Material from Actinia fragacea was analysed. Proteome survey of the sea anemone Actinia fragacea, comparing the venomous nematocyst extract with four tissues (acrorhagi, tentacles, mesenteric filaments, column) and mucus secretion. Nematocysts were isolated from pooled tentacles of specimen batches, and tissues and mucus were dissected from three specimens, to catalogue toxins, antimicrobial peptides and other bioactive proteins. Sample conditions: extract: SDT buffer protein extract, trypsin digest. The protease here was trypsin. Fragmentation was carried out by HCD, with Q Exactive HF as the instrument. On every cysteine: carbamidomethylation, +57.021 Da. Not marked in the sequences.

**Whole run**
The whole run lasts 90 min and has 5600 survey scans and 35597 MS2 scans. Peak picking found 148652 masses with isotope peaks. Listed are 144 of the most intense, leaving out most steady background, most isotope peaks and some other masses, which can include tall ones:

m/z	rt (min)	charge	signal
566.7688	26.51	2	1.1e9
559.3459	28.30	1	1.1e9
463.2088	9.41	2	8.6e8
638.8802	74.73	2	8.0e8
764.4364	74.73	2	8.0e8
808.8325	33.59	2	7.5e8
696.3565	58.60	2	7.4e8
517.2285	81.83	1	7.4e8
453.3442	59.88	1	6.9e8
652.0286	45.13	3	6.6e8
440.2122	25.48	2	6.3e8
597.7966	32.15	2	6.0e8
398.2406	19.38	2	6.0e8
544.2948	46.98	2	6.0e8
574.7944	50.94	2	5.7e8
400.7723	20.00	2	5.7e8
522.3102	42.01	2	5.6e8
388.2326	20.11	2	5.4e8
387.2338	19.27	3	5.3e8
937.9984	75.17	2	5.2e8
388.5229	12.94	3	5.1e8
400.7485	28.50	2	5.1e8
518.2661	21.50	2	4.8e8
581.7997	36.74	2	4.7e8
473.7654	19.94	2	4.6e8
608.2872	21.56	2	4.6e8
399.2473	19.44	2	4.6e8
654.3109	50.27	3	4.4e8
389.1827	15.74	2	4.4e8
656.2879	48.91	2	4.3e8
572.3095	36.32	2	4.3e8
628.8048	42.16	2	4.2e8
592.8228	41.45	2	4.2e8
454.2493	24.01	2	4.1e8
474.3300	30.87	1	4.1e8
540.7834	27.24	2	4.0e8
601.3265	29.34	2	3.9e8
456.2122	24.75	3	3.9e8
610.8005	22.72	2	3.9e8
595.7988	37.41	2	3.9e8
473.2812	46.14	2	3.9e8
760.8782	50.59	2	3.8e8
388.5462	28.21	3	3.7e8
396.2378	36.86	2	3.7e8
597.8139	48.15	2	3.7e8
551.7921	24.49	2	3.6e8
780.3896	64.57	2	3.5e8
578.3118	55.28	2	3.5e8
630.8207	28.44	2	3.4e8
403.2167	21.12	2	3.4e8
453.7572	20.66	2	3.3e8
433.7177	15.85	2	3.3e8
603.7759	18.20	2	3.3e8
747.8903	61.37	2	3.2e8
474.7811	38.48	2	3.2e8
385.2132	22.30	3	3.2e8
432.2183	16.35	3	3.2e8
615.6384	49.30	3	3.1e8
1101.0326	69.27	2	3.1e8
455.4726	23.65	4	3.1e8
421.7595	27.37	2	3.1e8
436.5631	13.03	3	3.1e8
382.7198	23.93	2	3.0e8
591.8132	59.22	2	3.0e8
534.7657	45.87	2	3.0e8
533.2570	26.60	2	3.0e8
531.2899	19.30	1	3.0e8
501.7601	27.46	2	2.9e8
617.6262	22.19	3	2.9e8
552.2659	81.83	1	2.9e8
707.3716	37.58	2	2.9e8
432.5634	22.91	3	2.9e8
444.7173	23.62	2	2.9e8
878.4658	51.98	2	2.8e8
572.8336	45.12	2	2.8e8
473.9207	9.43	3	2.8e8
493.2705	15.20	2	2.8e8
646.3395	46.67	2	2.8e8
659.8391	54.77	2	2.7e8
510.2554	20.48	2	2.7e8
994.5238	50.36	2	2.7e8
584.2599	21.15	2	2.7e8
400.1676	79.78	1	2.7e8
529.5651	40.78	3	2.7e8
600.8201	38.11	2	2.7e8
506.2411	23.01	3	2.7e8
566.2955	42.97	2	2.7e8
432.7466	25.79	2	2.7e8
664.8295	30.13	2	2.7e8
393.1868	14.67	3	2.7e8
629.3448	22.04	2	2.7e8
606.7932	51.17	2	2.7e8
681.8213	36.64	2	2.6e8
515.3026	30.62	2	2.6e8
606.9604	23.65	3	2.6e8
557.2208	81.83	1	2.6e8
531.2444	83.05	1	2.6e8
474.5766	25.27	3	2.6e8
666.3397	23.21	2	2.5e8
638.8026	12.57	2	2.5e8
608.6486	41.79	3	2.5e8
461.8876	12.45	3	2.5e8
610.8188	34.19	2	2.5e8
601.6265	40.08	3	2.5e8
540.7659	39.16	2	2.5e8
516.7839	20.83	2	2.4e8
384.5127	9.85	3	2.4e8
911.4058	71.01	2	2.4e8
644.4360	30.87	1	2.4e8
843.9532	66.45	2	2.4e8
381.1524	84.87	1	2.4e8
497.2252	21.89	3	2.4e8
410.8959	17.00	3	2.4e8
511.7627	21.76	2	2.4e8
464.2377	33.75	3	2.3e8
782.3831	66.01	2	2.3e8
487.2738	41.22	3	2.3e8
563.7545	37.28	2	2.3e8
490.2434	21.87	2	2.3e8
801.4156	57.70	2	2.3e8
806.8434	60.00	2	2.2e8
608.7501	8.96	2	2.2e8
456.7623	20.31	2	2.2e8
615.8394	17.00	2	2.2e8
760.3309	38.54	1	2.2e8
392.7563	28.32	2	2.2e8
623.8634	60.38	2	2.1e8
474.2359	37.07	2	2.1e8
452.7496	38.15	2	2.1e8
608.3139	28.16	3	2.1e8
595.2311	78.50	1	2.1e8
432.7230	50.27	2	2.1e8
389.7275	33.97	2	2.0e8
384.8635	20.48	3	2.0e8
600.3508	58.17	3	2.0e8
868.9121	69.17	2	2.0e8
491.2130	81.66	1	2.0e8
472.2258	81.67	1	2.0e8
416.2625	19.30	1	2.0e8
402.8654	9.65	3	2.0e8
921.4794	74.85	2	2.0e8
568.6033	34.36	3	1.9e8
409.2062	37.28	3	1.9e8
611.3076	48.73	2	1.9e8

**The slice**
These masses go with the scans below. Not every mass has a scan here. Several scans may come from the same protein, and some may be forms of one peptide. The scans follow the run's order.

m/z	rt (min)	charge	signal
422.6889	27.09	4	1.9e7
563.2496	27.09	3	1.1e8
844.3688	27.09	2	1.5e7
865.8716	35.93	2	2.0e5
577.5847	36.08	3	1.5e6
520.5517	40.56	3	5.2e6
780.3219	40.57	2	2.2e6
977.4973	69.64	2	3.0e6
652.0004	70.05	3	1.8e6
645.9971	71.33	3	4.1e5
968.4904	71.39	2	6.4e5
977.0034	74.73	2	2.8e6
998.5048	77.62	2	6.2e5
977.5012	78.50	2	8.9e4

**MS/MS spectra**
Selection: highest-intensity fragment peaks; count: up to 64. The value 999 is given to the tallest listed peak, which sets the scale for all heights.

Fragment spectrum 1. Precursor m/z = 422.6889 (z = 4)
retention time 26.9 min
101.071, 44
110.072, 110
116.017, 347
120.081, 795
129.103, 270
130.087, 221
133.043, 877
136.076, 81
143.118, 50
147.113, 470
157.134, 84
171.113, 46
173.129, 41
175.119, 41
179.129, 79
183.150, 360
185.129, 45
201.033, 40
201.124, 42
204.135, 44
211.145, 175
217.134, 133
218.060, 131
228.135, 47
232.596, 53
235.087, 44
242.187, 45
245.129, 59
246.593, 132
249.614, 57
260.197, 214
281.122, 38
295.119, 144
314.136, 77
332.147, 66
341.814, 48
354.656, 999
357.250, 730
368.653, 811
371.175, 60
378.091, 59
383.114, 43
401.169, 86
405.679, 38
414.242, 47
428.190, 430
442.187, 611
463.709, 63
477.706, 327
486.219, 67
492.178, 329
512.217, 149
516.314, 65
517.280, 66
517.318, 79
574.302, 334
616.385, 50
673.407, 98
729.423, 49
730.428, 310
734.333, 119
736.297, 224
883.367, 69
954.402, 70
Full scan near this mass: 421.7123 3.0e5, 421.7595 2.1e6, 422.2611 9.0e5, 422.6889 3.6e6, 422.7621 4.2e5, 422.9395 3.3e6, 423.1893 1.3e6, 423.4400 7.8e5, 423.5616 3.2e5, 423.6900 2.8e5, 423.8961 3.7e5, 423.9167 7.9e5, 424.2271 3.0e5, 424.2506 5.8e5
Sequences that fit: {"HGHCPFFACGCPLK": "99%"}
Protein: Uncharacterized protein LOC116290938 (LOC116290938, A0A6P8HMQ5, Actinia tenebrosa)
Explained peaks: 147.113 -> y1 | 260.197 -> y2 | 357.250 -> y3 | 179.129 -> y3(2+) | 517.280 -> y4 | 574.302 -> y5 | 734.333 -> y6 | 332.147 -> b3 | 492.178 -> b4 | 246.593 -> b4(2+) | 295.119 -> b5(2+) | 736.297 -> b6 | 368.653 -> b6(2+) | 883.367 -> b7 | 442.187 -> b7(2+) | 954.402 -> b8 | 477.706 -> b8(2+) | 129.103 -> y1-H2O | 130.087 -> y1-NH3 | 242.187 -> y2-H2O | 314.136 -> b3-H2O | 183.150 -> internal PL-CO | 211.145 -> internal PL | 217.134 -> internal PF-CO | 218.060 -> internal CG | 245.129 -> internal PF | 371.175 -> internal CPL | 378.091 -> internal CGC | 110.072 -> H immonium | 120.081 -> F immonium | 133.043 -> C(cam) immonium

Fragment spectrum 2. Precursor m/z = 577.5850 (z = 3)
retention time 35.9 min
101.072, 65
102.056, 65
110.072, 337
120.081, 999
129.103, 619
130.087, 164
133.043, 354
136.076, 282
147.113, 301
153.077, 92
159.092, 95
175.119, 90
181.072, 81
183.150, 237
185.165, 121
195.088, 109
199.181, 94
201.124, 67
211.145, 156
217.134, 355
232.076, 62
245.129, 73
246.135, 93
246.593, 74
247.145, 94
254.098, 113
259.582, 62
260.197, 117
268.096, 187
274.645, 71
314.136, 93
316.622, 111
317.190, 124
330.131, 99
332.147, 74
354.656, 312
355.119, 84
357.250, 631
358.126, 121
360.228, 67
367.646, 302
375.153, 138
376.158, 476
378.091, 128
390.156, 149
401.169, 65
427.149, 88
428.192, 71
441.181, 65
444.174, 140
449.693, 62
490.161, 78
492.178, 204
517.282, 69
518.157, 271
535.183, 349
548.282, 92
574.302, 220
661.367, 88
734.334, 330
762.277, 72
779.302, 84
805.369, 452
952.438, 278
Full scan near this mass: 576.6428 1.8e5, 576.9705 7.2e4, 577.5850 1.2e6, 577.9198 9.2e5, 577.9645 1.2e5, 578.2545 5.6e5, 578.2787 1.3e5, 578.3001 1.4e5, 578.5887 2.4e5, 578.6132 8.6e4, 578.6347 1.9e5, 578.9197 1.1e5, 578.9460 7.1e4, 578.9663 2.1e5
Relative to scan 1, this peptide measures about 43.01 Da heavier. Recurring here: that scan's y1, y2, y3, y4, y5 and y6. Shifted by that mass, divided by the ion's charge: that scan's b3 to 375.153, b4 to 535.183, b4(2+) to 268.096, b5(2+) to 316.622, b6 to 779.302.
Sequences that fit: {"[Carbamyl]-HGHCPFFACGCPLK": "80%"}
Protein: Uncharacterized protein LOC116290938 (LOC116290938, A0A6P8HMQ5, Actinia tenebrosa), if the peptide is right
Explained peaks: 147.113 -> y1 | 260.197 -> y2 | 357.250 -> y3 | 517.282 -> y4 | 574.302 -> y5 | 734.334 -> y6 | 805.369 -> y7 | 952.438 -> y8 | 181.072 -> b1 | 375.153 -> b3 | 535.183 -> b4 | 268.096 -> b4(2+) | 316.622 -> b5(2+) | 779.302 -> b6 | 390.156 -> b6(2+) | 129.103 -> y1-H2O | 130.087 -> y1-NH3 | 153.077 -> a1 | 183.150 -> internal PL-CO | 195.088 -> internal GH | 211.145 -> internal PL | 217.134 -> internal PF-CO | 232.076 -> internal AC | 245.129 -> internal PF | 355.119 -> internal GHC | 378.091 -> internal CGC | 110.072 -> H immonium | 120.081 -> F immonium | 133.043 -> C(cam) immonium

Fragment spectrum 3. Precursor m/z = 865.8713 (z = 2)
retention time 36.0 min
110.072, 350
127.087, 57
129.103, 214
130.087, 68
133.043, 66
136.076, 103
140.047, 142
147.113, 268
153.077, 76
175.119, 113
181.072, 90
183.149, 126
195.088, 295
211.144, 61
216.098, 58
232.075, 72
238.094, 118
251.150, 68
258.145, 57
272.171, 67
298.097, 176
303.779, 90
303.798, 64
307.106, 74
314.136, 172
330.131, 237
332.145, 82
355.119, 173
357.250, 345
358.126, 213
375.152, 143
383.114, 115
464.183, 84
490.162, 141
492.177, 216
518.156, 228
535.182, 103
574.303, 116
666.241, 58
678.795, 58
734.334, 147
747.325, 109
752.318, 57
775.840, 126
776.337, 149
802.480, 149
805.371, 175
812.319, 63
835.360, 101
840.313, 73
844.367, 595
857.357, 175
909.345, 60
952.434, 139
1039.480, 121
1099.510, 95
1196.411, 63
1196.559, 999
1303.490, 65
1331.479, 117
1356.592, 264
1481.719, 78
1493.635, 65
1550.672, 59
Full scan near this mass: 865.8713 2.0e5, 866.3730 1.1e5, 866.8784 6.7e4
Relative to scan 1, the neutral mass is about 43.00 Da heavier. Shared peaks include scan 1's y1, y3, y5 and y6. Shifted by that mass: scan 1's b3 to 375.152, b4 to 535.182.
Sequences that fit: {"[Carbamyl]-HGHCPFFACGCPLK": "85%"}
Protein: Uncharacterized protein LOC116290938 (LOC116290938, A0A6P8HMQ5, Actinia tenebrosa)
Explained peaks: 147.113 -> y1 | 357.250 -> y3 | 574.303 -> y5 | 734.334 -> y6 | 805.371 -> y7 | 952.434 -> y8 | 1099.510 -> y9 | 1196.559 -> y10 | 1356.592 -> y11 | 678.795 -> y11(2+) | 747.325 -> y12(2+) | 1550.672 -> y13 | 775.840 -> y13(2+) | 181.072 -> b1 | 238.094 -> b2 | 375.152 -> b3 | 535.182 -> b4 | 129.103 -> y1-H2O | 130.087 -> y1-NH3 | 153.077 -> a1 | 857.357 -> p-NH3(2+) | 183.149 -> internal PL-CO | 195.088 -> internal GH | 211.144 -> internal PL | 232.075 -> internal AC | 298.097 -> internal HC | 355.119 -> internal GHC | 110.072 -> H immonium | 133.043 -> C(cam) immonium | 776.337 -> y13(2+) 13C

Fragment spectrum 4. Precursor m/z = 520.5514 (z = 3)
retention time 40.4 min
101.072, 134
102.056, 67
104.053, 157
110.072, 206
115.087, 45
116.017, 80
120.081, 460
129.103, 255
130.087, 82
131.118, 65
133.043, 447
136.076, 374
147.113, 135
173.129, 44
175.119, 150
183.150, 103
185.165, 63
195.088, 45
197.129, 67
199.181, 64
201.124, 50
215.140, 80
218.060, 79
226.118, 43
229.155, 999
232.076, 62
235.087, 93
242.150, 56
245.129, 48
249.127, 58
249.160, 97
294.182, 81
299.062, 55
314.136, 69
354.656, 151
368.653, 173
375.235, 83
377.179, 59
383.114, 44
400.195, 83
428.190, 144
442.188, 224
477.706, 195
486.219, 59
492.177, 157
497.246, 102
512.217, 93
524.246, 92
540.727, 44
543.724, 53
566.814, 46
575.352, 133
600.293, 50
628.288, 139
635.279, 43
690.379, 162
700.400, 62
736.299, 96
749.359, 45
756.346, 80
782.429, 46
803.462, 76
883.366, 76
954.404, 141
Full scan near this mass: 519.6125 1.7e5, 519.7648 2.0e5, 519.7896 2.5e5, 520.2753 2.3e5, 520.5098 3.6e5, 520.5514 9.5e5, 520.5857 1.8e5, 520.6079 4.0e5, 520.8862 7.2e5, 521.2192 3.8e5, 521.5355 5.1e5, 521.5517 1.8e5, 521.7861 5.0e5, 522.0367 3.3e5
Compared with scan 1, the neutral mass is about 128.09 Da lighter. Shared peaks include scan 1's b4, b6, b6(2+), b7, b7(2+), b8 and b8(2+). Shifted by that mass: that scan's y3 to 229.155 (y2 here).
Sequences that fit: {"HGHCPFFACGCPL": "99%"}
Protein: Uncharacterized protein LOC116290938 (LOC116290938, A0A6P8HMQ5, Actinia tenebrosa)
Explained peaks: 229.155 -> y2 | 195.088 -> b2 | 492.177 -> b4 | 736.299 -> b6 | 368.653 -> b6(2+) | 883.366 -> b7 | 442.188 -> b7(2+) | 954.404 -> b8 | 477.706 -> b8(2+) | 314.136 -> b3-H2O | 110.072 -> H immonium | 120.081 -> F immonium | 133.043 -> C(cam) immonium

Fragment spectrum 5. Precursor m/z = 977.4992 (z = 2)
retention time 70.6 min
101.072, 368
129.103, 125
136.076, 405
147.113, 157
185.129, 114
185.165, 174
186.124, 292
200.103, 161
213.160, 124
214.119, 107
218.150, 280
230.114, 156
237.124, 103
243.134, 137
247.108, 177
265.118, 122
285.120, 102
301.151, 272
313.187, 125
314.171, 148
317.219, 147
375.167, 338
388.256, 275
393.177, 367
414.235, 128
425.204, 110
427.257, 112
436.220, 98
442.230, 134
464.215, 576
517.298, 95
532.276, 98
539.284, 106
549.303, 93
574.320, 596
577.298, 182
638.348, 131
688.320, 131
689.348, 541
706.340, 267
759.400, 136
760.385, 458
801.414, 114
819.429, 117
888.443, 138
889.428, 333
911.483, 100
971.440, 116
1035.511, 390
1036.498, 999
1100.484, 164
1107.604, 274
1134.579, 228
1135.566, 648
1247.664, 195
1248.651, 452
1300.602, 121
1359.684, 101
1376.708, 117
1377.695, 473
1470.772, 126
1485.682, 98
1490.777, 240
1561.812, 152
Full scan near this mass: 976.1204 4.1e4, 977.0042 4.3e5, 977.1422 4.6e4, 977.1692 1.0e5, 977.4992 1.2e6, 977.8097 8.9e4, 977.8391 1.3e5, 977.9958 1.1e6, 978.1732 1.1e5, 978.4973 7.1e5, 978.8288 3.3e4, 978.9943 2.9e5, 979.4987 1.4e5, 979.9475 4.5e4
Sequences that fit: {"YTQALELVFEAN[Deamidated]GEAVAK": "99%"}
Protein: Uncharacterized protein LOC116290938 (LOC116290938, A0A6P8HMQ5, Actinia tenebrosa)
Explained peaks: 147.113 -> y1 | 218.150 -> y2 | 317.219 -> y3 | 388.256 -> y4 | 517.298 -> y5 | 574.320 -> y6 | 689.348 -> y7 | 760.385 -> y8 | 889.428 -> y9 | 1036.498 -> y10 | 1135.566 -> y11 | 1248.651 -> y12 | 1377.695 -> y13 | 1490.777 -> y14 | 1561.812 -> y15 | 265.118 -> b2 | 393.177 -> b3 | 464.215 -> b4 | 577.298 -> b5 | 706.340 -> b6 | 819.429 -> b7 | 129.103 -> y1-H2O | 1359.684 -> y13-H2O | 247.108 -> b2-H2O | 375.167 -> b3-H2O | 801.414 -> b7-H2O | 237.124 -> a2 | 436.220 -> a4 | 549.303 -> a5 | 185.129 -> internal AL | 185.165 -> internal LV-CO | 200.103 -> internal QA | 213.160 -> internal LV | 230.114 -> internal TQ | 243.134 -> internal LE | 301.151 -> internal TQA | 313.187 -> internal QAL | 314.171 -> internal ALE | 414.235 -> internal TQAL | 427.257 -> internal ALEL | 442.230 -> internal QALE | 101.072 -> Q immonium | 136.076 -> Y immonium

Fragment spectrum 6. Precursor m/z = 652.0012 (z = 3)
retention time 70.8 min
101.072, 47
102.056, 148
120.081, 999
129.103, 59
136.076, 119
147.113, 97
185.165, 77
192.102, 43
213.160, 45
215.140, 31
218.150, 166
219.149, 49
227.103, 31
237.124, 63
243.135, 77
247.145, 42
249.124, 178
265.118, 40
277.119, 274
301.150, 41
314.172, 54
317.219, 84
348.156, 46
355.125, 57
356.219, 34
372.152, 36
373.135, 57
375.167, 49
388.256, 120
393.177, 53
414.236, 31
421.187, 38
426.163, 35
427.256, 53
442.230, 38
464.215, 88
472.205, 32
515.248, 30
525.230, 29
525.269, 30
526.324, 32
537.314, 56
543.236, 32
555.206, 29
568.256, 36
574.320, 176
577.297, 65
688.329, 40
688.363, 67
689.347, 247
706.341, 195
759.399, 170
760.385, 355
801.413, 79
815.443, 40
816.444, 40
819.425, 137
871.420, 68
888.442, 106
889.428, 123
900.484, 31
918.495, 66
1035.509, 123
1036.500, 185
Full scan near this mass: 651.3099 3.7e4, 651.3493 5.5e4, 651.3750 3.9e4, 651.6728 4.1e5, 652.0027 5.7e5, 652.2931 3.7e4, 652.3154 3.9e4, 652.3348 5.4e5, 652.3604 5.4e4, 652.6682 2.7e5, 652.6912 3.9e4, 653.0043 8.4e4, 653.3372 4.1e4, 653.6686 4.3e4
Same neutral mass as scan 5, at another charge and at about the same time. Shared peaks include that scan's y2, y3, y4, y6, y7, y8, y9 and y10.
Sequences that fit: {"YTQALELVFEAN[Deamidated]GEAVAK": "95%"}
Protein: Uncharacterized protein LOC116290938 (LOC116290938, A0A6P8HMQ5, Actinia tenebrosa)
Explained peaks: 147.113 -> y1 | 218.150 -> y2 | 317.219 -> y3 | 388.256 -> y4 | 574.320 -> y6 | 689.347 -> y7 | 760.385 -> y8 | 889.428 -> y9 | 1036.500 -> y10 | 265.118 -> b2 | 393.177 -> b3 | 464.215 -> b4 | 577.297 -> b5 | 706.341 -> b6 | 819.425 -> b7 | 918.495 -> b8 | 129.103 -> y1-H2O | 871.420 -> y9-H2O | 375.167 -> b3-H2O | 688.329 -> b6-H2O | 801.413 -> b7-H2O | 900.484 -> b8-H2O | 237.124 -> a2 | 185.165 -> internal LV-CO | 213.160 -> internal LV | 215.140 -> internal LE-CO | 219.149 -> internal VF-CO | 243.135 -> internal LE | 247.145 -> internal VF | 249.124 -> internal FE-CO | 277.119 -> internal FE | 301.150 -> internal TQA | 314.172 -> internal ALE | 348.156 -> internal FEA | 356.219 -> internal LEL | 373.135 -> internal EAN[Deamidated]G | 414.236 -> internal TQAL | 427.256 -> internal ALEL | 442.230 -> internal QALE | 101.072 -> Q immonium | 102.056 -> E immonium | 120.081 -> F immonium | 136.076 -> Y immonium

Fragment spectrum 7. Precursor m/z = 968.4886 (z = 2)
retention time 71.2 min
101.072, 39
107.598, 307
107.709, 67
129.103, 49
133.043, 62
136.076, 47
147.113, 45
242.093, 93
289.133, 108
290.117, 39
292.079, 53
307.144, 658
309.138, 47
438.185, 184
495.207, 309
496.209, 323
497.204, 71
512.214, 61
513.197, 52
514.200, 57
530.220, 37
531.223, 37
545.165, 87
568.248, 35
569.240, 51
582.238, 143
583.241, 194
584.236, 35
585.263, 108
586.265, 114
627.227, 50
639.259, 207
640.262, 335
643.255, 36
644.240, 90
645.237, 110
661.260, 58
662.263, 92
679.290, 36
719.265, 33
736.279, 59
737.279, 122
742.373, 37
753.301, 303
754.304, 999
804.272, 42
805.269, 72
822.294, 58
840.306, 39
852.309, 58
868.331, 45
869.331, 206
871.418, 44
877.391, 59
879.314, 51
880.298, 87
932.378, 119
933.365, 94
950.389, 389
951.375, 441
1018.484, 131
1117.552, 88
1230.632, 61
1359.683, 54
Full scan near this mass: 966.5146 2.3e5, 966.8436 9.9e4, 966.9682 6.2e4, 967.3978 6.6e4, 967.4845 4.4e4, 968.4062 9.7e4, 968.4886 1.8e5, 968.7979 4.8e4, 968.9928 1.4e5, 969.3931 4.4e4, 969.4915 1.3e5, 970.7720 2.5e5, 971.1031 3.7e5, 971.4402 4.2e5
Sequences that fit: none found

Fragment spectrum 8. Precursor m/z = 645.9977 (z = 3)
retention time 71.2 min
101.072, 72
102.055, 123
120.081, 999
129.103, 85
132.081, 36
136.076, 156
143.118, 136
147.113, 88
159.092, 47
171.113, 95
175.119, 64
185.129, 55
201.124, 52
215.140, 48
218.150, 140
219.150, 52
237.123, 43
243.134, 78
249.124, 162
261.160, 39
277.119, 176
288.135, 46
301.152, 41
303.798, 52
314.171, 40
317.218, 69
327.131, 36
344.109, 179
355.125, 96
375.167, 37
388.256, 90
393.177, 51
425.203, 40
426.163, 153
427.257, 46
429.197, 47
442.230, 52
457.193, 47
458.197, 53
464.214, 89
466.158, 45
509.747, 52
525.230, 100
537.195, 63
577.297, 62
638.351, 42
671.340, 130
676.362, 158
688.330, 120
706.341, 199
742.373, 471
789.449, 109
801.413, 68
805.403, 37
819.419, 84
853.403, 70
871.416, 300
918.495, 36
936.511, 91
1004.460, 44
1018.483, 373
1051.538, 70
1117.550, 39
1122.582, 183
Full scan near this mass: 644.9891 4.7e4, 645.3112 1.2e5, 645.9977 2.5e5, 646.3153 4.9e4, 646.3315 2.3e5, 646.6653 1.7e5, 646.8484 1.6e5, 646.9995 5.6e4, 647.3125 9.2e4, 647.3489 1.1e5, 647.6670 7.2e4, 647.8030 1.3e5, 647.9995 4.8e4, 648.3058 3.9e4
Compared with scan 6, the neutral mass is about 18.01 Da lighter. Shared peaks include that scan's b5, b6, b7, b8, y1, y2, y3 and y4. Moved by the same mass: that scan's y7 to 671.340, y8 to 742.373, y9 to 871.416, y10 to 1018.483.
Sequences that fit: {"YTQALELVFEAN[Ammonia-loss]GEAVAK": "70%"}
Protein: Uncharacterized protein LOC116290938 (LOC116290938, A0A6P8HMQ5, Actinia tenebrosa), if the peptide is right
Explained peaks: 147.113 -> y1 | 218.150 -> y2 | 317.218 -> y3 | 388.256 -> y4 | 671.340 -> y7 | 742.373 -> y8 | 871.416 -> y9 | 1018.483 -> y10 | 509.747 -> y10(2+) | 1117.550 -> y11 | 393.177 -> b3 | 464.214 -> b4 | 577.297 -> b5 | 706.341 -> b6 | 819.419 -> b7 | 918.495 -> b8 | 129.103 -> y1-H2O | 201.124 -> y2-NH3 | 853.403 -> y9-H2O | 375.167 -> b3-H2O | 688.330 -> b6-H2O | 801.413 -> b7-H2O | 237.123 -> a2 | 143.118 -> internal AV-CO | 171.113 -> internal AV | 185.129 -> internal AL | 215.140 -> internal LE-CO | 243.134 -> internal LE | 249.124 -> internal FE-CO | 277.119 -> internal FE | 301.152 -> internal TQA | 314.171 -> internal ALE | 355.125 -> internal EAN[Ammonia-loss]G | 427.257 -> internal ALEL | 442.230 -> internal QALE | 101.072 -> Q immonium | 102.055 -> E immonium | 120.081 -> F immonium | 136.076 -> Y immonium

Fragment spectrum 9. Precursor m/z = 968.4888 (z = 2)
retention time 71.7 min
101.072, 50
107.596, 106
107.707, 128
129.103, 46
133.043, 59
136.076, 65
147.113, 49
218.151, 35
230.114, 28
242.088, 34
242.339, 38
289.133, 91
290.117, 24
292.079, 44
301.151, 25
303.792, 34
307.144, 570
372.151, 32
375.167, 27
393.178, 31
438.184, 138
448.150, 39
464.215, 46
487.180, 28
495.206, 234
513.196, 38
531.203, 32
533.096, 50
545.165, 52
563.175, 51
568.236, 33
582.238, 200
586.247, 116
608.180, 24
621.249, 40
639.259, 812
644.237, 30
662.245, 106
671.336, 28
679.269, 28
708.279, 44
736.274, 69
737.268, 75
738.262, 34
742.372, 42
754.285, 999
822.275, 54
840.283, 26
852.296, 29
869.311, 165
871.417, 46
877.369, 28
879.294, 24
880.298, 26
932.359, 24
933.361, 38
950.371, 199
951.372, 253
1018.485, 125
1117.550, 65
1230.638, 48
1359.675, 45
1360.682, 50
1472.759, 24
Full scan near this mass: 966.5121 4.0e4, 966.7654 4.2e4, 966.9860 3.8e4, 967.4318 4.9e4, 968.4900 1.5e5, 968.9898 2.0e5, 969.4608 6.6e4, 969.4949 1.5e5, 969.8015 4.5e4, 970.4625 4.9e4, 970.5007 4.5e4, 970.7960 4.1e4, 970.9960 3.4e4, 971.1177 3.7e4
Sequences that fit: {"YTQALELVFEAN[Ammonia-loss]GEAVAK": "35%"}
Protein: Uncharacterized protein LOC116290938 (LOC116290938, A0A6P8HMQ5, Actinia tenebrosa), if the peptide is right
Explained peaks: 147.113 -> y1 | 218.151 -> y2 | 671.336 -> y7 | 742.372 -> y8 | 871.417 -> y9 | 1018.485 -> y10 | 1117.550 -> y11 | 1230.638 -> y12 | 1359.675 -> y13 | 1472.759 -> y14 | 393.178 -> b3 | 464.215 -> b4 | 129.103 -> y1-H2O | 375.167 -> b3-H2O | 101.072 -> Q immonium | 136.076 -> Y immonium | 1360.682 -> y13 13C

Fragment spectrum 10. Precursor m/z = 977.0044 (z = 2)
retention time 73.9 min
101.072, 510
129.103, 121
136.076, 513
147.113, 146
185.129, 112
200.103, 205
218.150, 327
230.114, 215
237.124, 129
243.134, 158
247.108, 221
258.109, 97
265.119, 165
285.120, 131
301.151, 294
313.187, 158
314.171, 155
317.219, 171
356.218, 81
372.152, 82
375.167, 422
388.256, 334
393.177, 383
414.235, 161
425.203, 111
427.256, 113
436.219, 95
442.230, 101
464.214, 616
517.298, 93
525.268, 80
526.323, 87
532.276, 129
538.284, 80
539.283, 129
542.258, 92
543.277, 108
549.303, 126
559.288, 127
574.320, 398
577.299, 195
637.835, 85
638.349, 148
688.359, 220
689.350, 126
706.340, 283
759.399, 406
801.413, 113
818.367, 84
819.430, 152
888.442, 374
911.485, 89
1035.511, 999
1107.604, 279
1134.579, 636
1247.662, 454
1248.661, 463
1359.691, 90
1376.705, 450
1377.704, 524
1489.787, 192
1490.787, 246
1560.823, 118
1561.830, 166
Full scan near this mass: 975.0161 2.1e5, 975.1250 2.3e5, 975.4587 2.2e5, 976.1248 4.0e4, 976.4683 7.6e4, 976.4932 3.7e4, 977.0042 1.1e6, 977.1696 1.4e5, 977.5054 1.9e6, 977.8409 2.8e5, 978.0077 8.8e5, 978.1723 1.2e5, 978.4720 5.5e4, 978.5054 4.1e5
Relative to scan 6, this peptide measures about 0.99 Da lighter. Shared peaks include scan 6's b5, b6, b7, y1, y2, y3, y4 and y6. Moved by the same mass: scan 6's y7 to 688.359, y8 to 759.399, y9 to 888.442, y10 to 1035.511.
Sequences that fit: {"YTQALELVFEANGEAVAK": "99%"}
Protein: Uncharacterized protein LOC116290938 (LOC116290938, A0A6P8HMQ5, Actinia tenebrosa)
Explained peaks: 147.113 -> y1 | 218.150 -> y2 | 317.219 -> y3 | 388.256 -> y4 | 517.298 -> y5 | 574.320 -> y6 | 688.359 -> y7 | 759.399 -> y8 | 888.442 -> y9 | 1035.511 -> y10 | 1134.579 -> y11 | 1247.662 -> y12 | 1376.705 -> y13 | 1489.787 -> y14 | 1560.823 -> y15 | 265.119 -> b2 | 393.177 -> b3 | 464.214 -> b4 | 577.299 -> b5 | 706.340 -> b6 | 819.430 -> b7 | 129.103 -> y1-H2O | 1359.691 -> y13-NH3 | 247.108 -> b2-H2O | 375.167 -> b3-H2O | 559.288 -> b5-H2O | 801.413 -> b7-H2O | 237.124 -> a2 | 436.219 -> a4 | 549.303 -> a5 | 185.129 -> internal AL | 200.103 -> internal QA | 230.114 -> internal TQ | 243.134 -> internal LE | 258.109 -> internal GEA | 301.151 -> internal TQA | 313.187 -> internal QAL | 314.171 -> internal ALE | 356.218 -> internal LEL | 372.152 -> internal EANG | 414.235 -> internal TQAL | 427.256 -> internal ALEL | 442.230 -> internal QALE | 101.072 -> Q immonium | 136.076 -> Y immonium | 1248.661 -> y12 13C | 1377.704 -> y13 13C | 1490.787 -> y14 13C | 1561.830 -> y15 13C

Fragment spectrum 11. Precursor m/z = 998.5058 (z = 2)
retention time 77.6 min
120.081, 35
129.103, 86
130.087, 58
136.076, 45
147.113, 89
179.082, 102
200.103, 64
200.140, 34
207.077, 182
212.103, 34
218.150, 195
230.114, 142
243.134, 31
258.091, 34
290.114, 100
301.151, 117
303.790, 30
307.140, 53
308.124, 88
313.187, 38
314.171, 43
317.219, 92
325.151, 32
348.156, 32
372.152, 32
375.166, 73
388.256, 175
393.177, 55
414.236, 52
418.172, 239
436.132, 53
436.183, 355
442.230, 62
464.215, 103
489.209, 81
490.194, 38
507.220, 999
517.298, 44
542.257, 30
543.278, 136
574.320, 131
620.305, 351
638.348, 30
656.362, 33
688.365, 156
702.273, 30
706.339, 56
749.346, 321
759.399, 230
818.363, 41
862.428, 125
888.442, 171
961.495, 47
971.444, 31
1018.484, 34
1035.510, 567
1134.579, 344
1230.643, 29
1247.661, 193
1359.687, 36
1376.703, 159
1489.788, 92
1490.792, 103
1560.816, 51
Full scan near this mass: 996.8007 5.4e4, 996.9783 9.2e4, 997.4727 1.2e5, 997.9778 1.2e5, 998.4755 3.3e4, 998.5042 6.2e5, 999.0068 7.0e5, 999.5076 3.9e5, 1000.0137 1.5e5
Relative to scan 10, this peptide measures about 43.00 Da heavier. Recurring here: scan 10's y8, y9, y10, y11, y12, y13, y14 and y15. Shifted by that mass: scan 10's b2 to 308.124, b3 to 436.183, b4 to 507.220, b5 to 620.305, b6 to 749.346.
Sequences that fit: {"[Carbamyl]-YTQALELVFEANGEAVAK": "90%"}
Protein: Uncharacterized protein LOC116290938 (LOC116290938, A0A6P8HMQ5, Actinia tenebrosa)
Explained peaks: 147.113 -> y1 | 218.150 -> y2 | 317.219 -> y3 | 388.256 -> y4 | 517.298 -> y5 | 574.320 -> y6 | 688.365 -> y7 | 759.399 -> y8 | 888.442 -> y9 | 1035.510 -> y10 | 1134.579 -> y11 | 1247.661 -> y12 | 1376.703 -> y13 | 1489.788 -> y14 | 1560.816 -> y15 | 207.077 -> b1 | 308.124 -> b2 | 436.183 -> b3 | 507.220 -> b4 | 620.305 -> b5 | 749.346 -> b6 | 862.428 -> b7 | 961.495 -> b8 | 129.103 -> y1-H2O | 130.087 -> y1-NH3 | 200.140 -> y2-H2O | 1018.484 -> y10-NH3 | 1230.643 -> y12-NH3 | 1359.687 -> y13-NH3 | 290.114 -> b2-H2O | 418.172 -> b3-H2O | 489.209 -> b4-H2O | 490.194 -> b4-NH3 | 179.082 -> a1 | 200.103 -> internal QA | 212.103 -> internal TQ-H2O | 230.114 -> internal TQ | 243.134 -> internal LE | 301.151 -> internal TQA | 313.187 -> internal QAL | 314.171 -> internal ALE | 348.156 -> internal FEA | 372.152 -> internal EANG | 414.236 -> internal TQAL | 442.230 -> internal QALE | 120.081 -> F immonium | 136.076 -> Y immonium | 1490.792 -> y14 13C

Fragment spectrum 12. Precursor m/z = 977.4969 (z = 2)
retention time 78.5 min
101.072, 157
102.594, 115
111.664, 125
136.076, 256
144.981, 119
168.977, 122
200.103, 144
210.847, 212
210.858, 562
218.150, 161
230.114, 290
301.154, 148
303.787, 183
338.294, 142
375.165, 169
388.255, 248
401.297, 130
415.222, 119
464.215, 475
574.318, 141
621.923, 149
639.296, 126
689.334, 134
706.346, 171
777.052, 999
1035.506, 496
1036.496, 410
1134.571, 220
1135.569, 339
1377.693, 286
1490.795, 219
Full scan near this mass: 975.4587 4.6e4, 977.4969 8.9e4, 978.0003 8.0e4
Same neutral mass as scan 6, at another charge, but 8 min later. The peaks in common include scan 6's b4, b6, y2, y4, y6, y7 and y10.
Sequences that fit: {"YTQALELVFEAN[Deamidated]GEAVAK": "95%"}
Protein: Uncharacterized protein LOC116290938 (LOC116290938, A0A6P8HMQ5, Actinia tenebrosa)
Explained peaks: 218.150 -> y2 | 388.255 -> y4 | 574.318 -> y6 | 689.334 -> y7 | 1036.496 -> y10 | 1135.569 -> y11 | 1377.693 -> y13 | 1490.795 -> y14 | 464.215 -> b4 | 706.346 -> b6 | 375.165 -> b3-H2O | 301.154 -> internal TQA | 101.072 -> Q immonium | 136.076 -> Y immonium

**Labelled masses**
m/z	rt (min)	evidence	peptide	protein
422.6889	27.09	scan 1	HGHCPFFACGCPLK	Uncharacterized protein LOC116290938 (A0A6P8HMQ5)
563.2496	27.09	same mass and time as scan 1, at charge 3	HGHCPFFACGCPLK	Uncharacterized protein LOC116290938 (A0A6P8HMQ5)
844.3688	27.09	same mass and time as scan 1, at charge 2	HGHCPFFACGCPLK	Uncharacterized protein LOC116290938 (A0A6P8HMQ5)
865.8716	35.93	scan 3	[Carbamyl]-HGHCPFFACGCPLK	Uncharacterized protein LOC116290938 (A0A6P8HMQ5)
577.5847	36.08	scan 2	[Carbamyl]-HGHCPFFACGCPLK (uncertain)	Uncharacterized protein LOC116290938 (A0A6P8HMQ5), if the peptide is right
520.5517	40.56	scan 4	HGHCPFFACGCPL	Uncharacterized protein LOC116290938 (A0A6P8HMQ5)
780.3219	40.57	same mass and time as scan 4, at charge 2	HGHCPFFACGCPL	Uncharacterized protein LOC116290938 (A0A6P8HMQ5)
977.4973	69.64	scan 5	YTQALELVFEAN[Deamidated]GEAVAK	Uncharacterized protein LOC116290938 (A0A6P8HMQ5)
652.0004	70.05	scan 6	YTQALELVFEAN[Deamidated]GEAVAK	Uncharacterized protein LOC116290938 (A0A6P8HMQ5)
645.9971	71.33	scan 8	YTQALELVFEAN[Ammonia-loss]GEAVAK (uncertain)	Uncharacterized protein LOC116290938 (A0A6P8HMQ5), if the peptide is right
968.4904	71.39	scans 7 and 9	YTQALELVFEAN[Ammonia-loss]GEAVAK (only a guess)	Uncharacterized protein LOC116290938 (A0A6P8HMQ5), if the peptide is right
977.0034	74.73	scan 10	YTQALELVFEANGEAVAK	Uncharacterized protein LOC116290938 (A0A6P8HMQ5)
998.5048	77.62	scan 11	[Carbamyl]-YTQALELVFEANGEAVAK	Uncharacterized protein LOC116290938 (A0A6P8HMQ5)
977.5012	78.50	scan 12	YTQALELVFEAN[Deamidated]GEAVAK	Uncharacterized protein LOC116290938 (A0A6P8HMQ5)

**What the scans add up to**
- Scans 1, 3, 4, 5, 6, 10, 11 and 12: 3 peptides of Uncharacterized protein LOC116290938 (LOC116290938, A0A6P8HMQ5, Actinia tenebrosa). These scans cover residues 524-555 of its 676 residues. Scans 2, 8 and 9 may belong here too.